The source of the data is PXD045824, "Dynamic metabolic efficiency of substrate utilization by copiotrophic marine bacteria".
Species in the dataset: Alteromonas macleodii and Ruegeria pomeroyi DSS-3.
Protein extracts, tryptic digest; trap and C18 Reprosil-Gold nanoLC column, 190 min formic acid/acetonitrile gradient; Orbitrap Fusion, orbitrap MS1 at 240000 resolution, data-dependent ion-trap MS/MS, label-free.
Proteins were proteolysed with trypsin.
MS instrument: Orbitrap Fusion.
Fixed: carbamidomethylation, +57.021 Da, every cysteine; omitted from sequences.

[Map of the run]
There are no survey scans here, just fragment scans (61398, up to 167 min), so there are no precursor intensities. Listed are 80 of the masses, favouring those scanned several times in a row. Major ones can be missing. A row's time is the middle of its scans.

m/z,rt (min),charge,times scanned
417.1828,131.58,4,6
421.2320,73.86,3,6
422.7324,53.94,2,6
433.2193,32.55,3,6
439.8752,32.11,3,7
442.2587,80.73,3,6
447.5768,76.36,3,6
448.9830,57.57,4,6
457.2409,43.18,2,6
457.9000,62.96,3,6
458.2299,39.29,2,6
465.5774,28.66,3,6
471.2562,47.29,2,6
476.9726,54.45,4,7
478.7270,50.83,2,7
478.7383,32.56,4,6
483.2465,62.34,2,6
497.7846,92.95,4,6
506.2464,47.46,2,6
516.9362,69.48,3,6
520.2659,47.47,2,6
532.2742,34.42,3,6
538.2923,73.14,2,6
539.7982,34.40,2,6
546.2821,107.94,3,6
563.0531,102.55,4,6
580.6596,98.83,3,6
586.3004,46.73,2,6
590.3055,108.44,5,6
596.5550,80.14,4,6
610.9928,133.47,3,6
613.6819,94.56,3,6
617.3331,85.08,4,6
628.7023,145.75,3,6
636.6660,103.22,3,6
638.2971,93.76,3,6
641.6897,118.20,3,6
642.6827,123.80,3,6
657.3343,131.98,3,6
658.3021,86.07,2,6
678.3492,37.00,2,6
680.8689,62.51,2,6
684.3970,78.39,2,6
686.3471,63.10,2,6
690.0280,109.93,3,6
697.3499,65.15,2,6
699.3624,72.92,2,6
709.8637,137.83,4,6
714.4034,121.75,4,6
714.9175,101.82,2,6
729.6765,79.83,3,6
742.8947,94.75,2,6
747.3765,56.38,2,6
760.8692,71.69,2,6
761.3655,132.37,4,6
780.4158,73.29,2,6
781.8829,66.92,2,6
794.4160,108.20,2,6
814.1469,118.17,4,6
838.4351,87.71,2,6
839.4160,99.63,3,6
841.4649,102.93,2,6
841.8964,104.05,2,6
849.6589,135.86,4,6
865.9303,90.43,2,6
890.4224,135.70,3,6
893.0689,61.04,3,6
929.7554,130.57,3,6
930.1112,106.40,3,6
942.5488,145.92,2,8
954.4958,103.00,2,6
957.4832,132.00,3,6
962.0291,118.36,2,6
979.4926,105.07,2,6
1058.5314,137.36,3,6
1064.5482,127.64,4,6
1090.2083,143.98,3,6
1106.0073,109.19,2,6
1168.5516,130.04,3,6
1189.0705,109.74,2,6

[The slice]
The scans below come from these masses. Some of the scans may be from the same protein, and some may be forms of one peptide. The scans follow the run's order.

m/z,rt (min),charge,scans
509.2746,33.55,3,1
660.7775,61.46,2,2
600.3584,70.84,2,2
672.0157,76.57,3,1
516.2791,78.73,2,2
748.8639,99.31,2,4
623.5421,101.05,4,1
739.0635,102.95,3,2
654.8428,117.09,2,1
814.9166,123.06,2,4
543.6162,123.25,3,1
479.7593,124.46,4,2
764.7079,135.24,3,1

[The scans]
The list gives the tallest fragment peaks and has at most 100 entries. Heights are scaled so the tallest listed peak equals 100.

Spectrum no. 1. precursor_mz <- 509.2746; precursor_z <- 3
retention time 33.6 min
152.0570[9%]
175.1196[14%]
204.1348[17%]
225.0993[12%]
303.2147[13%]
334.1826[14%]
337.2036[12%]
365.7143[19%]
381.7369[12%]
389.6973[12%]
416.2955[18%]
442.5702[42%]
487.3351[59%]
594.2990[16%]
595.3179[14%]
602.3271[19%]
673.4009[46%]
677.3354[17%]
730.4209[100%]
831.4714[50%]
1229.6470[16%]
Top candidate: LSHGQATTGGEALRK
Est. probability: 99%
Matched peaks: 225.10 internal SH; 303.21 y2; 337.20 y6^2; 365.71 y7^2; 389.70 b8-18^2; 416.30 y3; 442.57 y13^3; 487.34 y4; 594.30 b6; 673.40 y6; 677.34 b7-18; 730.42 y7; 831.47 y8

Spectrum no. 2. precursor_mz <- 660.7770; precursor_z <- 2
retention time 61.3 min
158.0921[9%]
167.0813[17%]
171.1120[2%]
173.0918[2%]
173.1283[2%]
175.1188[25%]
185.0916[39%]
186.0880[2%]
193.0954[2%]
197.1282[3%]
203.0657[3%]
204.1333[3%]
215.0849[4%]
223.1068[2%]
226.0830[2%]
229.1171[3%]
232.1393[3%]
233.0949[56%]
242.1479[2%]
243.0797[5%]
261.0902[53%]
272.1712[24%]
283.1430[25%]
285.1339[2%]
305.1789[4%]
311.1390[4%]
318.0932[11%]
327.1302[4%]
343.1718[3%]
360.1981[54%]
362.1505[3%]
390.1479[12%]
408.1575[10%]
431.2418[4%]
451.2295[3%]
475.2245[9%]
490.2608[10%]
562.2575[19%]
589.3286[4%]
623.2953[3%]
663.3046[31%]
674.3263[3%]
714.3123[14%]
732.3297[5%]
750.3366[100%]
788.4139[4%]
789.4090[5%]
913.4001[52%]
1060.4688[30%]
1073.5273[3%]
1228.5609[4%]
Top candidate: EMFYSTSDQGR
Est. probability: 99%
Matched peaks: 158.09 y1-17; 175.12 y1; 186.09 internal QG; 203.07 internal SD; 232.14 y2; 233.09 a2; 243.08 b2-18; 261.09 b2; 283.14 internal FY-28; 311.14 internal FY; 343.17 y3-17; 360.20 y3; 390.15 b3-18; 408.16 b3; 475.22 y4; 562.26 y5; 663.30 y6; 732.33 y7-18; 750.34 y7; 913.40 y8; 1060.47 y9

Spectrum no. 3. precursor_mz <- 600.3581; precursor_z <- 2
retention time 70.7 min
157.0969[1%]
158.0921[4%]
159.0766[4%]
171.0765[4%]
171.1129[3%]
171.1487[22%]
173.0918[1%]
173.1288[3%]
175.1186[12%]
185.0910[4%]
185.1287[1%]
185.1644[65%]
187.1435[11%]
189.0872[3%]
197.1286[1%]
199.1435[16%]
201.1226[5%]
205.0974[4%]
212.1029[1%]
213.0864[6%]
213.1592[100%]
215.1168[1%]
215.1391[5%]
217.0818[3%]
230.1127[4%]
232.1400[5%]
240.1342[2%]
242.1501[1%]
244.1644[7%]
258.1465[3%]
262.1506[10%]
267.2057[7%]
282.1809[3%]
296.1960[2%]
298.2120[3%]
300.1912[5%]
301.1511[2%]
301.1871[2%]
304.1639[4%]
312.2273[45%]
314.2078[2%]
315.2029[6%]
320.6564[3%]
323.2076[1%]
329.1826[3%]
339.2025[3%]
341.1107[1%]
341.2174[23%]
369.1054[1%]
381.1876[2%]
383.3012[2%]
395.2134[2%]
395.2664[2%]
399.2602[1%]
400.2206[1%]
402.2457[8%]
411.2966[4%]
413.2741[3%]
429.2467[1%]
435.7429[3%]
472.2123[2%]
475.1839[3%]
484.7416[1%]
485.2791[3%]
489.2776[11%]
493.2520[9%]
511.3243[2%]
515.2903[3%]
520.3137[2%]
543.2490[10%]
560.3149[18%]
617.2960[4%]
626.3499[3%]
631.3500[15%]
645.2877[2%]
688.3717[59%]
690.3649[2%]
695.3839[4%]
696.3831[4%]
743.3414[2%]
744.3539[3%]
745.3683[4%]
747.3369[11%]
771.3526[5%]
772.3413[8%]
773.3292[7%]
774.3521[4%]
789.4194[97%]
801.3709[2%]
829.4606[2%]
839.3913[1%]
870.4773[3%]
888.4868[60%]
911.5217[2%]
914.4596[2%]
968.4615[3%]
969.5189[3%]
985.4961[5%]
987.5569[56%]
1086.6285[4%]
Top candidate: IVVVTGAASGIGR
Est. probability: 99%
Matched peaks: 158.09 y1-17; 159.08 internal TG; 171.11 internal GI; 171.15 internal VV-28; 173.13 internal VT-28; 175.12 y1; 185.16 a2; 199.14 internal VV; 201.12 internal VT; 212.10 internal TGA-18; 213.16 b2; 230.11 internal TGA; 232.14 y2; 240.13 internal VTG-18; 258.15 internal VTG; 282.18 internal VVT-18; 298.21 internal VVV; 300.19 internal VVT; 301.15 internal TGAA; 312.23 b3; 329.18 internal VTGA; 383.30 a4; 395.21 y9^2; 399.26 internal VVVT; 402.25 y4; 411.30 b4; 435.74 y10-18^2; 485.28 y11-18^2; 489.28 y5; 560.31 y6; 631.35 y7; 688.37 y8; 789.42 y9; 870.48 y10-18; 888.49 y10; 987.56 y11; 1086.63 y12
Probably mixed in: TDPDFDGLPPK (2+, m/z 601.29): 217.08 b2; 244.16 y2; 341.22 y3; 511.32 y5; 626.35 y6; 985.50 y9

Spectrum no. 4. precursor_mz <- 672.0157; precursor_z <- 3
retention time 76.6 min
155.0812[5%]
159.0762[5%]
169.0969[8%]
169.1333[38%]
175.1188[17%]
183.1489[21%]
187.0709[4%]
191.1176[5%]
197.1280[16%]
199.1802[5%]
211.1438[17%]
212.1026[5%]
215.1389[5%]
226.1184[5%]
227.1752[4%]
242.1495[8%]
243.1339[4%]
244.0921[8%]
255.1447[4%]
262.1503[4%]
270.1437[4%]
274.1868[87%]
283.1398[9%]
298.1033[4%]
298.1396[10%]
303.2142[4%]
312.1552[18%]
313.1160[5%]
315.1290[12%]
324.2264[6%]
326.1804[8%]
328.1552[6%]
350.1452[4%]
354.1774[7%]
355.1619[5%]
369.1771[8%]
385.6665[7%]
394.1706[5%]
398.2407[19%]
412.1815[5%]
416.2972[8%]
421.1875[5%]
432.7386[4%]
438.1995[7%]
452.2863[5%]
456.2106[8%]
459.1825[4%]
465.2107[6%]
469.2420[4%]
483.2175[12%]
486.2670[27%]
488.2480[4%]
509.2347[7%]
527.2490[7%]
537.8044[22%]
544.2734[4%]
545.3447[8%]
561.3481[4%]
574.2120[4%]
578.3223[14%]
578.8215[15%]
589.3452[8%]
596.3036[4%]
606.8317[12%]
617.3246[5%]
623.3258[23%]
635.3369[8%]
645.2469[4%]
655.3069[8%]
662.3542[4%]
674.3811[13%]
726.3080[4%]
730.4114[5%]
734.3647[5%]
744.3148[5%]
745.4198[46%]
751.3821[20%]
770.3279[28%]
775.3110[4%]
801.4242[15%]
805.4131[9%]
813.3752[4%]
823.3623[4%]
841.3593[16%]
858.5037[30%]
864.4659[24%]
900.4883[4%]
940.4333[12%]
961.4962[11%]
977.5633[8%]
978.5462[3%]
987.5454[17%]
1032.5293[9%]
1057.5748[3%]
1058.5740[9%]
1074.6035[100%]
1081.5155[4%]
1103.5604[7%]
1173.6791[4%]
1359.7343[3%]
Top candidate: no confident match
Part of the spectrum fits: AGGPAEIAEELRK (2+, m/z 670.86): 283.14 b4; 303.21 y2; 354.18 b5; 416.30 y3; 483.22 b6; 545.34 y4; 596.30 b7; 674.38 y5; 745.42 y6; 858.50 y7; 987.55 y8

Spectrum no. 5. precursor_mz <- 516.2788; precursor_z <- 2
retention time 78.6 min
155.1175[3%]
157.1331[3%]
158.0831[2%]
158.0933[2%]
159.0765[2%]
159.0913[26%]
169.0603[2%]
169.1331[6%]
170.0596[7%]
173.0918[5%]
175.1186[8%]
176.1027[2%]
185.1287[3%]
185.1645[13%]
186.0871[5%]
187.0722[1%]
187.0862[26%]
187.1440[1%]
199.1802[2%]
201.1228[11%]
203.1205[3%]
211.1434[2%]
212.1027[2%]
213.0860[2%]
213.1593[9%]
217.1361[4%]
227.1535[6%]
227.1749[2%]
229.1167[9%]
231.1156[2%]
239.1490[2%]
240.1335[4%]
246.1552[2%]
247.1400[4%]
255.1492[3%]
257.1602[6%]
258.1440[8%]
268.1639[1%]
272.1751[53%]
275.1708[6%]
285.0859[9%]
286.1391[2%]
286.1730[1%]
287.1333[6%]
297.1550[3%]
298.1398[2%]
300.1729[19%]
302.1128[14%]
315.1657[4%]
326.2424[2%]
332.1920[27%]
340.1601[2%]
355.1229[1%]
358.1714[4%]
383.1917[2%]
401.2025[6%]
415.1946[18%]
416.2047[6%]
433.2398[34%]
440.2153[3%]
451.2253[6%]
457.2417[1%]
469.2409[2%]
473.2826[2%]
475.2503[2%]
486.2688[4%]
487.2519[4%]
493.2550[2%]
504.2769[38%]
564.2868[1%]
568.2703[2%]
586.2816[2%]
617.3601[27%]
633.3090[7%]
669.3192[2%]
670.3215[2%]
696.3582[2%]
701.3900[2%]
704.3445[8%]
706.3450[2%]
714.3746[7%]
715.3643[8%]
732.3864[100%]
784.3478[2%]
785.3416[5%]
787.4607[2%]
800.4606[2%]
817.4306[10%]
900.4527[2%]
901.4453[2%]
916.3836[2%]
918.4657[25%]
Top candidate: LWDIATGQK
Est. probability: 99%
Matched peaks: 157.13 internal IA-28; 158.09 internal GQ-28; 159.08 internal TG; 159.09 imm(W); 173.09 internal AT; 185.13 internal IA; 186.09 internal GQ; 201.12 internal DI-28; 229.12 internal DI; 257.16 y2-18; 258.14 y2-17; 268.16 internal IAT-18; 272.18 a2; 275.17 y2; 286.17 internal IAT; 287.13 internal TGQ; 300.17 b2; 302.11 internal WD; 315.17 y3-17; 332.19 y3; 358.17 internal ATGQ; 401.20 internal DIAT; 415.19 b3; 433.24 y4; 451.23 y8-17^2; 486.27 y5-18; 487.25 y5-17; 504.28 y5; 617.36 y6; 714.37 y7-18; 715.36 y7-17; 732.39 y7; 900.45 y8-18; 901.45 y8-17; 918.47 y8

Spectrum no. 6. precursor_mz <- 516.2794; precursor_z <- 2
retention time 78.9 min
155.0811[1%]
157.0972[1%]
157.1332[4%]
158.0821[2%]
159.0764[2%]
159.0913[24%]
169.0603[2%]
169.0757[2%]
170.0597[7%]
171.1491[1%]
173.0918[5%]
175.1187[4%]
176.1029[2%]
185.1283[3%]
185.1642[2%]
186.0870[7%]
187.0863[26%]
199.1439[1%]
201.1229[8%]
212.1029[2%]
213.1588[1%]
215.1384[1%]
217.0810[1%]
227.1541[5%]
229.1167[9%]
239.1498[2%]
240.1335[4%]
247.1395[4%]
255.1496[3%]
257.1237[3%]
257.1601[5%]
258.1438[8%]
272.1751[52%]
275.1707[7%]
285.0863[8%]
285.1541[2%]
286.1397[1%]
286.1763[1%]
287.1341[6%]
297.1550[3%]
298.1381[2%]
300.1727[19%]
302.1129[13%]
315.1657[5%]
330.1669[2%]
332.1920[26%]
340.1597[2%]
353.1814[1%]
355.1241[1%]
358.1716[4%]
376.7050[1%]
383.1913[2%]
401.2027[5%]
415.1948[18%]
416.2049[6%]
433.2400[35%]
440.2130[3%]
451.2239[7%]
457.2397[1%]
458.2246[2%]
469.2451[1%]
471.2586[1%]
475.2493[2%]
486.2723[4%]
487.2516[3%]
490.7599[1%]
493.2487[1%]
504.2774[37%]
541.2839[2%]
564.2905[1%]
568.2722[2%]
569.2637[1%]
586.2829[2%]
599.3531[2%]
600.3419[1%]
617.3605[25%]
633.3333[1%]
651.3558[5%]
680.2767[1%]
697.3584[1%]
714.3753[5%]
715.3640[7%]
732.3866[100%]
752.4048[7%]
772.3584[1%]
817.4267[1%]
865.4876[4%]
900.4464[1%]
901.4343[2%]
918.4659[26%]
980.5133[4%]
The same precursor as scan 5 and at about the same time. The peaks in common include that scan's b3, y2, y3, y4, y5, y6, y7 and y8.
Top candidate: LWDIATGQK
Est. probability: 99%
Matched peaks: 155.08 internal AT-18; 157.13 internal IA-28; 159.08 internal TG; 159.09 imm(W); 173.09 internal AT; 185.13 internal IA; 186.09 internal GQ; 201.12 internal DI-28; 229.12 internal DI; 257.16 y2-18; 258.14 y2-17; 272.18 a2; 275.17 y2; 286.18 internal IAT; 287.13 internal TGQ; 300.17 b2; 302.11 internal WD; 315.17 y3-17; 332.19 y3; 358.17 internal ATGQ; 401.20 internal DIAT; 415.19 b3; 433.24 y4; 451.22 y8-17^2; 487.25 y5-17; 504.28 y5; 599.35 y6-18; 617.36 y6; 714.38 y7-18; 715.36 y7-17; 732.39 y7; 901.43 y8-17; 918.47 y8

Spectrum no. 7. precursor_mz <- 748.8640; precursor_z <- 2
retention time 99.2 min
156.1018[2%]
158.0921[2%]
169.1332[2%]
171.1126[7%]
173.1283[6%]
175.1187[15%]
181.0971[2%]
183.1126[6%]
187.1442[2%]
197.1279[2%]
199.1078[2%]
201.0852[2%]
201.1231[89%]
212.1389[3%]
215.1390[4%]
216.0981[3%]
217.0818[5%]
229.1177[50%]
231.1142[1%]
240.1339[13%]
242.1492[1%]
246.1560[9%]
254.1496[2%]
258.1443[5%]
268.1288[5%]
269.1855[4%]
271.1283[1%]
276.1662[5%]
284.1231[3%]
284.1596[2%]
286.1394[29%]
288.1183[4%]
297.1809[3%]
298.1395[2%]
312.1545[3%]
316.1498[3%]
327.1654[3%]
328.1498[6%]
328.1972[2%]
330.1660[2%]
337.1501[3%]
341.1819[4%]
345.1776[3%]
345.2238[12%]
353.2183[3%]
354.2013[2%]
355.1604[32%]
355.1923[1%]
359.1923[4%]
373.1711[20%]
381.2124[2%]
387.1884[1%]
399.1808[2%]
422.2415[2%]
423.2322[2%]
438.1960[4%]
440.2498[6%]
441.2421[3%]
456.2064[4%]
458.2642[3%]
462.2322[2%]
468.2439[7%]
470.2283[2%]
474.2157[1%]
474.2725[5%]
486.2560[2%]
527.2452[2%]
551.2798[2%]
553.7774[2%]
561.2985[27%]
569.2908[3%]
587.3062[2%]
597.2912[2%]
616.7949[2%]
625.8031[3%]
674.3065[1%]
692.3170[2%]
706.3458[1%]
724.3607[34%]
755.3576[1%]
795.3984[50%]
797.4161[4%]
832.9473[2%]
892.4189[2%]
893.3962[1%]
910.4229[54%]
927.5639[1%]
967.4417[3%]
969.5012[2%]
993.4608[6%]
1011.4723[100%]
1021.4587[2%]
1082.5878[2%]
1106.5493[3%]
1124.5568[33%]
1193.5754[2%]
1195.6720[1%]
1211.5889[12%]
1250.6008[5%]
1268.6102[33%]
Top candidate: DLGSLTDAYSEVAR
Est. probability: 99%
Matched peaks: 158.09 y1-17; 171.11 internal LG; 175.12 y1; 187.14 internal LT-28; 197.13 internal LT-18; 201.12 a2; 215.14 internal LT; 217.08 internal TD; 229.12 b2; 246.16 y2; 258.14 a3; 268.13 b3-18; 286.14 b3; 288.12 internal TDA; 298.14 internal SEV-18; 312.15 internal LTD-18; 316.15 internal SEV; 328.20 y3-17; 330.17 internal LTD; 345.18 a4; 345.22 y3; 355.16 b4-18; 359.19 internal GSLT; 373.17 b4; 387.19 internal SEVA; 468.24 b5-18; 486.26 b5; 553.78 y10-18^2; 561.30 y5; 569.29 b6-18; 587.31 b6; 597.29 y11-18^2; 625.80 y12-18^2; 706.35 y6-18; 724.36 y6; 755.36 b8-18; 795.40 y7; 892.42 y8-18; 893.40 y8-17; 910.42 y8; 993.46 y9-18; 1011.47 y9; 1106.55 y10-18; 1124.56 y10; 1193.58 y11-18; 1211.59 y11; 1250.60 y12-18; 1268.61 y12

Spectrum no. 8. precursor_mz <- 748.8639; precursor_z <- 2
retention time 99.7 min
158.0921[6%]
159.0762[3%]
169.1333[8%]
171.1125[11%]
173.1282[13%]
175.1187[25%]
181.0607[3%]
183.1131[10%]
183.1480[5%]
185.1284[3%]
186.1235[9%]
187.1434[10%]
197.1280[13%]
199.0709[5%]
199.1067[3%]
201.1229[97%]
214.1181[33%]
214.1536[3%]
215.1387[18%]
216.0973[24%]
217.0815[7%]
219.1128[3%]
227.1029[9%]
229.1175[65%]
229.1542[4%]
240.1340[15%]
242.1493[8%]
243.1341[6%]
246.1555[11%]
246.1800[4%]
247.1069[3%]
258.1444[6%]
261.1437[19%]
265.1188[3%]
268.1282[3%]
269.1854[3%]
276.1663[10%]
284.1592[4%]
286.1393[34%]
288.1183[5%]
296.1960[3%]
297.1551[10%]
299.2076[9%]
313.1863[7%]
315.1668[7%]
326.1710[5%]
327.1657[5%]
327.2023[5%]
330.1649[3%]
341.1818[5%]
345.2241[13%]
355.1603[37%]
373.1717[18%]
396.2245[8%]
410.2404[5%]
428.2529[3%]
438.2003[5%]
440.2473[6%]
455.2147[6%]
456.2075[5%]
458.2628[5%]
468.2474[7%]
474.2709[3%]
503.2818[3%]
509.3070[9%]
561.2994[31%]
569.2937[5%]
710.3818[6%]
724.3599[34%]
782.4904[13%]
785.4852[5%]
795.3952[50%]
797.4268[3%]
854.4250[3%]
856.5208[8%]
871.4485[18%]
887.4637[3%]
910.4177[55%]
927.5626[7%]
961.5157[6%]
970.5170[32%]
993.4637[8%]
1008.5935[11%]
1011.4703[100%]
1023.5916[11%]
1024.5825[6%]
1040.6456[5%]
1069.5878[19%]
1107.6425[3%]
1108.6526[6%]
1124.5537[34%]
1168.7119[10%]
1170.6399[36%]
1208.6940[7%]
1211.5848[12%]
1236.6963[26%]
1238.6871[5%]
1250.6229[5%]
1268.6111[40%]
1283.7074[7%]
The same precursor as scan 7. Shared peaks include scan 7's y5, y6, y7, y8, y9, y10, y11 and y12.
Top candidate: DLGSLTDAYSEVAR
Est. probability: 99%
Matched peaks: 158.09 y1-17; 171.11 internal LG; 175.12 y1; 187.14 internal LT-28; 197.13 internal LT-18; 199.07 internal TD-18; 201.12 a2; 215.14 internal LT; 217.08 internal TD; 229.12 b2; 246.16 y2; 258.14 a3; 268.13 b3-18; 286.14 b3; 288.12 internal TDA; 330.16 internal LTD; 345.22 y3; 355.16 b4-18; 373.17 b4; 468.25 b5-18; 474.27 y4; 561.30 y5; 569.29 b6-18; 724.36 y6; 795.40 y7; 910.42 y8; 993.46 y9-18; 1011.47 y9; 1124.55 y10; 1211.58 y11; 1268.61 y12

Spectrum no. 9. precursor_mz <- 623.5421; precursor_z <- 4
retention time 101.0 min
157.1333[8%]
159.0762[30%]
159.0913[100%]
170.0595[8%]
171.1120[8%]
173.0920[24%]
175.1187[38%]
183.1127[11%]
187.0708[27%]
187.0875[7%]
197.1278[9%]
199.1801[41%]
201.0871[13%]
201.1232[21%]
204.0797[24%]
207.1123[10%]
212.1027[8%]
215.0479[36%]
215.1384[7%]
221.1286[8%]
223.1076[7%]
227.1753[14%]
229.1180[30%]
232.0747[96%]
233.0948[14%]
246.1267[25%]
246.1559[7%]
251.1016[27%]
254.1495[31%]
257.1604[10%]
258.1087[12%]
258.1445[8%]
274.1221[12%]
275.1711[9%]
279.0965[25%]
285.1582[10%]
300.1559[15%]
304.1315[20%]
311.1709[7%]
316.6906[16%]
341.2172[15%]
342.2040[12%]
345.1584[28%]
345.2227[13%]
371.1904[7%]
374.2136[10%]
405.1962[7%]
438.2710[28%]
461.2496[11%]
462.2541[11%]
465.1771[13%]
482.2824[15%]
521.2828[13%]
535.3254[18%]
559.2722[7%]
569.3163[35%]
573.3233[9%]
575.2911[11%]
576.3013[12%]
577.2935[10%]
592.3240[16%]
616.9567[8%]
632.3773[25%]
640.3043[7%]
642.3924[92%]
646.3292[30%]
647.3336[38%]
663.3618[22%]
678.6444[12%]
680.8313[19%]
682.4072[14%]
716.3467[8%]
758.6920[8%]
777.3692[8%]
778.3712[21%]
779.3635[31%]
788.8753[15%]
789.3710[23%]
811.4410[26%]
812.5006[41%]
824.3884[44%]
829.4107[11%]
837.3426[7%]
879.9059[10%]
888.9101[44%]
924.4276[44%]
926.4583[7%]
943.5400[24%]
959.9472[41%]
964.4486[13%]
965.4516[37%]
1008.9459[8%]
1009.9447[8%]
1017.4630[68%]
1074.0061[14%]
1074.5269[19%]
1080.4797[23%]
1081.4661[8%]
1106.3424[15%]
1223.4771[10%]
Top candidate: ACLLDAAEATDRDYDEISHVAR
Est. probability: 99%
Matched peaks: 175.12 y1; 204.08 a2; 232.07 b2; 246.16 y2; 258.11 internal DAA; 285.16 y5^2; 300.16 internal LDA; 342.20 internal LLD; 345.16 b3; 345.22 y3; 371.19 internal LDAA; 482.28 y4; 569.32 y5; 640.30 y17^3; 678.64 y18^3; 680.83 y11^2; 682.41 y6; 716.35 y19^3; 788.88 y13^2; 789.37 y13^2+i; 811.44 y7; 824.39 y14^2; 879.91 y15-18^2; 888.91 y15^2; 924.43 y16^2; 926.46 y8; 959.95 y17^2; 1008.95 y18-17^2; 1017.46 y18^2; 1074.01 y19^2

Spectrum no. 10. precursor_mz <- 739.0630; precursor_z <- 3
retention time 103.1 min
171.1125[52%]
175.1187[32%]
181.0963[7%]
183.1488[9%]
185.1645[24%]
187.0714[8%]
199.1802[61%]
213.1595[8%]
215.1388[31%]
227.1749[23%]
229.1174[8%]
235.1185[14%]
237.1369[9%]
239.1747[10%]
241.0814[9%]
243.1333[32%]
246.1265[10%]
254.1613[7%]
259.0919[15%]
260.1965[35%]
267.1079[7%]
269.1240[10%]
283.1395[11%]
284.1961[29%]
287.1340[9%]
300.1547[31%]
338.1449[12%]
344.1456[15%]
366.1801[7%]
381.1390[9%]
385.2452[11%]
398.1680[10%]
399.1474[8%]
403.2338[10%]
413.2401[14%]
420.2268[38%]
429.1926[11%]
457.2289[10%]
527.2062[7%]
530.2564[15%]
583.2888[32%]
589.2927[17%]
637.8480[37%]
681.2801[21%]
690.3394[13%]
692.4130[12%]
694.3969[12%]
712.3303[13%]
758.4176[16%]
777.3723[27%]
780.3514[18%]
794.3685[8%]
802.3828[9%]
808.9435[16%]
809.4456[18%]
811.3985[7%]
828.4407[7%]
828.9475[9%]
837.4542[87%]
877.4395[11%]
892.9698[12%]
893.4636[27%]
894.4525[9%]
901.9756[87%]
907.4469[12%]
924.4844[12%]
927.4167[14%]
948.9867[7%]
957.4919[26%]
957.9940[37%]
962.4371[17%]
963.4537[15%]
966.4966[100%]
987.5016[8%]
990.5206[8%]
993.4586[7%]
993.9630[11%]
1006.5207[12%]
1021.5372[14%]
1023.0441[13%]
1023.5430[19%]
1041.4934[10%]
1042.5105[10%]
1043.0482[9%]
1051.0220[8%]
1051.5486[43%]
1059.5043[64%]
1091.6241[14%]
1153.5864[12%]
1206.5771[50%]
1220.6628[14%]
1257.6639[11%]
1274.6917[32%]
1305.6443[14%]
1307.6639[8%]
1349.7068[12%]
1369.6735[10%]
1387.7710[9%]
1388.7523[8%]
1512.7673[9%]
Top candidate: LGIEEGTQLPRPIVEYCLK
Est. probability: 99%
Matched peaks: 171.11 b2; 185.16 internal IV-28; 187.07 internal EG; 213.16 internal IV; 215.14 internal IE-28; 229.12 internal VE; 241.08 internal EE-18; 243.13 internal IE; 254.16 internal PR; 259.09 internal EE; 260.20 y2; 269.12 internal GTQ-18; 284.20 b3; 287.13 internal GTQ; 300.15 internal GIE; 385.25 a4; 413.24 b4; 420.23 y3; 583.29 y4; 637.85 y10^2; 694.40 y11^2; 712.33 y5; 758.42 y12^2; 794.37 y6-17; 808.94 y13^2; 809.45 y13^2+i; 811.40 y6; 828.95 y14-17^2; 837.45 y14^2; 892.97 y15-18^2; 893.46 y15-17^2; 901.98 y15^2; 924.48 y7; 957.49 y16-18^2; 957.99 y16-18^2+i; 966.50 y16^2; 1021.54 y8; 1023.04 y17^2; 1023.54 y17^2+i; 1051.55 y18^2; 1257.66 y10-17; 1274.69 y10; 1387.77 y11
Probably mixed in: ILDDIAEHVFPGQSTGEIDR (3+, m/z 738.03): 175.12 y1; 227.17 b2; 457.23 b4; 589.29 y5; 690.34 y6; 777.37 y7; 907.45 b8; 1006.52 b9; 1059.50 y10; 1153.59 b10; 1206.58 y11; 1305.64 y12; 1307.66 b12

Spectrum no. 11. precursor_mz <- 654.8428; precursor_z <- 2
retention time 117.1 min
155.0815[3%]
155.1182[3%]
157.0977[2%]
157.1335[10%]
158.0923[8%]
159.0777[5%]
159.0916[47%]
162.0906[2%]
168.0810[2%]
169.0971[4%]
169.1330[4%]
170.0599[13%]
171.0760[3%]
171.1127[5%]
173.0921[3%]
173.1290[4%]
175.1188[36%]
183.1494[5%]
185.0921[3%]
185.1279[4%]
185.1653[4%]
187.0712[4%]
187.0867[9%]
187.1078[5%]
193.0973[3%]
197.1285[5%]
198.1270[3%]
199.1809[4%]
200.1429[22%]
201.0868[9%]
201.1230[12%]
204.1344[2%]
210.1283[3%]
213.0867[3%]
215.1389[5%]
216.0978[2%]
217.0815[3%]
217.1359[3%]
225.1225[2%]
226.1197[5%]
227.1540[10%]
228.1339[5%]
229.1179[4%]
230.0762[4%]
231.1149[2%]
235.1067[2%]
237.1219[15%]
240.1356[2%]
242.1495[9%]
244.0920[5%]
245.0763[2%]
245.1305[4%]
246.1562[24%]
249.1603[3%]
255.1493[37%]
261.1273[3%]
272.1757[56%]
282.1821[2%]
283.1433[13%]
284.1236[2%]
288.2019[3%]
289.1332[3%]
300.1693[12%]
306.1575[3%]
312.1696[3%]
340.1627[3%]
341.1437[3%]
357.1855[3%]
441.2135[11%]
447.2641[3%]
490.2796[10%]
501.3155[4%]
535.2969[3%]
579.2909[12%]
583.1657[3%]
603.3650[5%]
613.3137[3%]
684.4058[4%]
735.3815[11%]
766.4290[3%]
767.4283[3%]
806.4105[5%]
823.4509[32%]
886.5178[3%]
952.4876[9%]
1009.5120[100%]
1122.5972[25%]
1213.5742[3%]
Top candidate: WLGEGYIAIMR
Est. probability: 99%
Matched peaks: 157.13 internal IA-28; 158.09 y1-17; 159.08 internal GE-28; 159.09 imm(W); 171.11 internal LG; 175.12 y1; 185.13 internal IA; 187.07 internal GE; 217.14 internal IM-28; 244.09 internal GEG; 245.13 internal IM; 272.18 a2; 289.13 y2-17; 300.17 b2; 306.16 y2; 357.19 b3; 490.28 y4; 603.37 y5; 766.43 y6; 806.41 y7-17; 823.45 y7; 952.49 y8; 1009.51 y9; 1122.60 y10

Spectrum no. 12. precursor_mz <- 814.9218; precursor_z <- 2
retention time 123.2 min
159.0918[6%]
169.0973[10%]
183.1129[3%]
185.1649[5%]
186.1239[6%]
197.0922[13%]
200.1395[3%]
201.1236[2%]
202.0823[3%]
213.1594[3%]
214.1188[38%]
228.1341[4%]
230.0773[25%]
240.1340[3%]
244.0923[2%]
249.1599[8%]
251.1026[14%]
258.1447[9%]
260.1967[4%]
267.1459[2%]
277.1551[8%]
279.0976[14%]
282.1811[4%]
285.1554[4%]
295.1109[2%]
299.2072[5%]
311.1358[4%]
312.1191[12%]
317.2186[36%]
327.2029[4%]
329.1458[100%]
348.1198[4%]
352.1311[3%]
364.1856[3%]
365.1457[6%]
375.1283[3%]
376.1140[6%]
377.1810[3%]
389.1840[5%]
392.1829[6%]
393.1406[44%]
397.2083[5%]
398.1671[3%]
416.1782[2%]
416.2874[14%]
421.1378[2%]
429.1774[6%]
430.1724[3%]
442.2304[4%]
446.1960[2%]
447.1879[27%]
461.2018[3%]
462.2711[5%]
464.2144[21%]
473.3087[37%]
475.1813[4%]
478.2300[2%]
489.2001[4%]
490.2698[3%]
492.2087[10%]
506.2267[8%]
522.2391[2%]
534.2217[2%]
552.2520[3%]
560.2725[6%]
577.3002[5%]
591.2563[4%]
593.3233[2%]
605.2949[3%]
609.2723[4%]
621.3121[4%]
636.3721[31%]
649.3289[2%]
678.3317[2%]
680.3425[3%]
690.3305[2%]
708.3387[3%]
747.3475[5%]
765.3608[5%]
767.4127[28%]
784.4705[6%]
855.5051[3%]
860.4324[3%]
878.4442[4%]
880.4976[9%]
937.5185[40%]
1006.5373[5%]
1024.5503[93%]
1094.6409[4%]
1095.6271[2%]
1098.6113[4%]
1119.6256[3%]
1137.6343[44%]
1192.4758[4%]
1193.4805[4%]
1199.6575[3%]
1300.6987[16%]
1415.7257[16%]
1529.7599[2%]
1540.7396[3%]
Top candidate: VNDYLSGLMYGVGIK
Est. probability: 99%
Matched peaks: 183.11 internal LS-18; 186.12 a2; 197.09 b2-17; 201.12 internal LS; 202.08 internal ND-28; 214.12 b2; 230.08 internal ND; 240.13 internal LSG-18; 249.16 internal YL-28; 251.10 internal DY-28; 258.14 internal LSG; 260.20 y2; 277.16 internal YL; 279.10 internal DY; 295.11 internal MY; 299.21 y3-18; 311.14 b3-18; 312.12 b3-17; 317.22 y3; 327.20 internal GVGI; 329.15 b3; 352.13 internal MYG; 364.19 internal YLS; 377.18 internal YGVG; 389.18 internal SGLM; 392.18 internal DYL; 393.14 internal NDY; 416.29 y4; 464.21 a4; 473.31 y5; 475.18 b4-17; 492.21 b4; 506.23 internal NDYL; 577.30 a5; 605.29 b5; 636.37 y6; 767.41 y7; 880.50 y8; 937.52 y9; 1006.54 y10-18; 1024.55 y10; 1119.63 y11-18; 1137.63 y11; 1300.70 y12; 1415.73 y13; 1529.76 y14
Probably mixed in: NEWTGWAPTALLGGR (2+, m/z 814.91): 244.09 b2; 430.17 b3; 784.47 y8; 855.51 y9; 1098.61 y11; 1199.66 y12

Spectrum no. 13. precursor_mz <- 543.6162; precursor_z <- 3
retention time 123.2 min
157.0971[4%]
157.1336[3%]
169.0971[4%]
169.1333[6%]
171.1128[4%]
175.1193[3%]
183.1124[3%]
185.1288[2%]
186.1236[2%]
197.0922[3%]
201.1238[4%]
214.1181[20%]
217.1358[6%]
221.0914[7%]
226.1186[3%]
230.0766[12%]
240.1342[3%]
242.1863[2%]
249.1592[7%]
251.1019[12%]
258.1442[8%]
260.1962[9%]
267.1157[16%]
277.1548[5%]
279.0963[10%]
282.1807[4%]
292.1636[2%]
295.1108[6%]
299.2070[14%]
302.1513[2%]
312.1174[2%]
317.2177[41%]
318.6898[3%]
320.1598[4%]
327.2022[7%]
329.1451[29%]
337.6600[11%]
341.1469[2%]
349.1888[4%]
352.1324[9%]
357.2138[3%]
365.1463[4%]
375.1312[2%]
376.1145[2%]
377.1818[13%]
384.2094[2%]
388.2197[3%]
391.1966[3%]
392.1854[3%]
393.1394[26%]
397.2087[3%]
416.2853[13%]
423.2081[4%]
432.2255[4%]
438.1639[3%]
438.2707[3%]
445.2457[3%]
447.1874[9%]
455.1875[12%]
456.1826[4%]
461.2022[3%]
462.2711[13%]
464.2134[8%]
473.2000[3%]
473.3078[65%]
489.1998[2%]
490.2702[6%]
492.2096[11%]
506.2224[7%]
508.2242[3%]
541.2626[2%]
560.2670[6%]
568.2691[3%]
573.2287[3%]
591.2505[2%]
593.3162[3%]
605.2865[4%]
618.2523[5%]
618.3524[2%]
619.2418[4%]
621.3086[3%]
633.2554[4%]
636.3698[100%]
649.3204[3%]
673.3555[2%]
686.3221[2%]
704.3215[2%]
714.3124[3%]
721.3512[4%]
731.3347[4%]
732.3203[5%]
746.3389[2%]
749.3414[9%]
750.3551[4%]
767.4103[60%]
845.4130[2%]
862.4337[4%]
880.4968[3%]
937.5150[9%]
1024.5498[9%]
Same neutral mass as scan 12, in a different charge state and at about the same time. Recurring here: scan 12's y3, y4, y5, y6, y7, y8, y9 and y10.
Top candidate: VNDYLSGLMYGVGIK
Est. probability: 99%
Matched peaks: 157.10 internal GV; 171.11 internal GL; 183.11 internal LS-18; 186.12 a2; 197.09 b2-17; 201.12 internal LS; 214.12 b2; 221.09 internal YG; 230.08 internal ND; 240.13 internal LSG-18; 242.19 y2-18; 249.16 internal YL-28; 251.10 internal DY-28; 258.14 internal LSG; 260.20 y2; 267.12 internal MY-28; 277.15 internal YL; 279.10 internal DY; 295.11 internal MY; 299.21 y3-18; 302.15 internal GLM; 312.12 b3-17; 317.22 y3; 318.69 y6^2; 320.16 internal YGV; 327.20 internal GVGI; 329.15 b3; 352.13 internal MYG; 377.18 internal YGVG; 384.21 y7^2; 393.14 internal NDY; 416.29 y4; 464.21 a4; 473.31 y5; 492.21 b4; 506.22 internal NDYL; 605.29 b5; 636.37 y6; 721.35 a7; 731.33 b7-18; 732.32 b7-17; 749.34 b7; 767.41 y7; 862.43 b8; 880.50 y8; 937.52 y9; 1024.55 y10

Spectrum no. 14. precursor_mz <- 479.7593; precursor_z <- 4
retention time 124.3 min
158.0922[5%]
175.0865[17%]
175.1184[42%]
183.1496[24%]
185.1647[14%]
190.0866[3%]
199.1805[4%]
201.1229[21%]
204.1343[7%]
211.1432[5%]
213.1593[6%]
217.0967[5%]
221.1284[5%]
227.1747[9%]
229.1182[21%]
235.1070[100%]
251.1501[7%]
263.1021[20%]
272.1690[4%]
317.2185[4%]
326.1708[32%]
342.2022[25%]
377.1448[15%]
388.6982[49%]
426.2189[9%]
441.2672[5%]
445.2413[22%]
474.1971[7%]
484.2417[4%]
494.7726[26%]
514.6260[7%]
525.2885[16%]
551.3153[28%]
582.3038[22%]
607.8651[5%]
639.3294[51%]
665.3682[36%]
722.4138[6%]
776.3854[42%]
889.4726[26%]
Top candidate: DFNPLDILVLHNVNHR
Est. probability: 99%
Matched peaks: 158.09 y1-17; 175.12 y1; 183.15 internal PL-28; 185.16 internal LV-28; 199.18 internal IL-28; 201.12 internal LD-28; 211.14 internal PL; 213.16 internal LV; 227.17 internal IL; 229.12 internal LD; 235.11 a2; 251.15 internal LH; 263.10 b2; 326.17 internal PLD; 342.20 internal LDI; 377.14 b3; 388.70 y6^2; 426.22 y3; 441.27 internal DILV; 445.24 y7^2; 474.20 b4; 494.77 y8^2; 525.29 y4; 551.32 y9^2; 639.33 y5; 665.37 y11^2; 776.39 y6; 889.47 y7

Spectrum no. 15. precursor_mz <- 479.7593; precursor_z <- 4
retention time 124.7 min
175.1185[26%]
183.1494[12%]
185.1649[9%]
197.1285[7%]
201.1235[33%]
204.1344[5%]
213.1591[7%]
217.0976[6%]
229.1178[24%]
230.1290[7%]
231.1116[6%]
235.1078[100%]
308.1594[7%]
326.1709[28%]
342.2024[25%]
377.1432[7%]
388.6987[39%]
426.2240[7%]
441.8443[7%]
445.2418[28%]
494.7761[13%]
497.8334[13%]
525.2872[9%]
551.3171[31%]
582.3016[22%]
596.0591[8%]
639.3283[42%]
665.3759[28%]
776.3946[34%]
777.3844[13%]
The same precursor as scan 14 and at about the same time. Shared peaks include that scan's y4, y5, y6, y6^2, y7^2, y8^2, y9^2 and y11^2.
Top candidate: DFNPLDILVLHNVNHR
Est. probability: 99%
Matched peaks: 175.12 y1; 185.16 internal LV-28; 201.12 internal LD-28; 213.16 internal LV; 229.12 internal LD; 235.11 a2; 326.17 internal PLD; 342.20 internal LDI; 377.14 b3; 388.70 y6^2; 426.22 y3; 445.24 y7^2; 494.78 y8^2; 525.29 y4; 551.32 y9^2; 639.33 y5; 665.38 y11^2; 776.39 y6

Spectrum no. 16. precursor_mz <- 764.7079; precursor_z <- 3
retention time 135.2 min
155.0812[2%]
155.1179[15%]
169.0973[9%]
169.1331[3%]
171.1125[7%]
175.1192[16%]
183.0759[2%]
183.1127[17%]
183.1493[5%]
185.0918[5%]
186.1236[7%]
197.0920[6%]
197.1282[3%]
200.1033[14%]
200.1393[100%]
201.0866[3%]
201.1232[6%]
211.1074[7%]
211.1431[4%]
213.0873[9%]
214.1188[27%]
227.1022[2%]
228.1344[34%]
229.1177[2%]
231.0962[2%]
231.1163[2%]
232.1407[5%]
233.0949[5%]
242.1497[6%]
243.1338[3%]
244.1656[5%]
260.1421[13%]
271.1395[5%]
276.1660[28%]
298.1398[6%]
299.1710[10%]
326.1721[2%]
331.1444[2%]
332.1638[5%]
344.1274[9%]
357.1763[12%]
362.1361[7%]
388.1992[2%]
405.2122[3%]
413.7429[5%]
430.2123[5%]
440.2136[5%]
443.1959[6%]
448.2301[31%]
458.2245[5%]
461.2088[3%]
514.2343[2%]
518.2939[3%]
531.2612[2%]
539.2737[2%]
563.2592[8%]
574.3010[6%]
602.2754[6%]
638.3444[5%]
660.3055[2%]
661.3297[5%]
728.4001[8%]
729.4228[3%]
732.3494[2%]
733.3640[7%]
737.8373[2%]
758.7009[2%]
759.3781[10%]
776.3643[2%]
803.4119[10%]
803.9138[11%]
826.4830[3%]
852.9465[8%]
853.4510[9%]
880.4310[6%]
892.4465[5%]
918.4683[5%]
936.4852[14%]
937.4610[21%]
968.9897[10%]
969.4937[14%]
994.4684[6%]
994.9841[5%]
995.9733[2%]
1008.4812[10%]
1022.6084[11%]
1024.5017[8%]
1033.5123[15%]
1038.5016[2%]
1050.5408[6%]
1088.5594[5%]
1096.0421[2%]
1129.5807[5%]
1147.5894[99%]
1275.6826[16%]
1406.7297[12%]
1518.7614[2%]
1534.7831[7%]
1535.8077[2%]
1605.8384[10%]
Top candidate: VNANADREVSSRGYFEPAPGR
Est. probability: 25%
Alternatives: NTELKERSASQSHFIDLCR at M+1 (10%); another sequence or form (65%)
Matched peaks for the leading candidate: 175.12 y1; 186.12 a2; 197.09 b2-17; 214.12 b2; 232.14 y2; 563.26 b11-18^2; 758.70 prec-18^3; 969.49 b9; 995.97 y18-17^2; 1038.50 b10-18
Probably mixed in: NIETMVAQMKPLGFGLDWSR (3+, m/z 765.05): 228.13 b2; 357.18 b3; 448.23 y3; 458.22 b4; 733.36 y6; 880.43 y7; 1050.54 y9; 1147.59 y10; 1275.68 y11; 1406.73 y12; 1534.78 y13

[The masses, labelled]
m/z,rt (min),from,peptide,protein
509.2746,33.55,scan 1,LSHGQATTGGEALRK,"ABC transporter, permease protein, HisMQ family (Q5LTV7)"
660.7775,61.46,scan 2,EMFYSTSDQGR,HTH marR-type domain-containing protein (Q5LKN3)
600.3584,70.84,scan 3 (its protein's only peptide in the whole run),IVVVTGAASGIGR,"Oxidoreductase, short chain dehydrogenase/reductase family (Q5LS13) (rests on one peptide)"
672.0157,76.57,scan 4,unlabelled,-
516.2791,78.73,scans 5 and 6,LWDIATGQK,purC
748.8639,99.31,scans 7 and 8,DLGSLTDAYSEVAR,purC
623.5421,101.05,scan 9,ACLLDAAEATDRDYDEISHVAR,HTH marR-type domain-containing protein (Q5LKN3)
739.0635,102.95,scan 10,LGIEEGTQLPRPIVEYCLK,purC
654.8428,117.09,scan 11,WLGEGYIAIMR,"ABC transporter, permease protein, HisMQ family (Q5LTV7)"
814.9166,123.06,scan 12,VNDYLSGLMYGVGIK,purC
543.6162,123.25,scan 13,VNDYLSGLMYGVGIK,purC
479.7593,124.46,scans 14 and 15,DFNPLDILVLHNVNHR,HTH marR-type domain-containing protein (Q5LKN3)
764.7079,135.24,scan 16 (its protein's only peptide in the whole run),VNANADREVSSRGYFEPAPGR (only a guess),"TonB dependent receptor family protein (A0AB36FNS5), if the peptide is right (rests on one peptide)"

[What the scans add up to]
- Scans 1 and 11: 2 peptides of ABC transporter, permease protein, HisMQ family (SPO1305, Q5LTV7). These scans cover residues 67-77 and 277-291 of its 295 residues.
- Scans 2, 9, 14 and 15: 3 peptides of HTH marR-type domain-containing protein (SPOA0348, Q5LKN3). These scans cover residues 62-77, 119-129 and 141-162 of its 181 residues.
- Scans 5, 6, 7, 8, 10, 12 and 13: 4 peptides of Phosphoribosylaminoimidazole-succinocarboxamide synthase (purC, Q5LS81). These scans cover residues 105-123, 158-172, 204-212 and 221-234 of its 251 residues.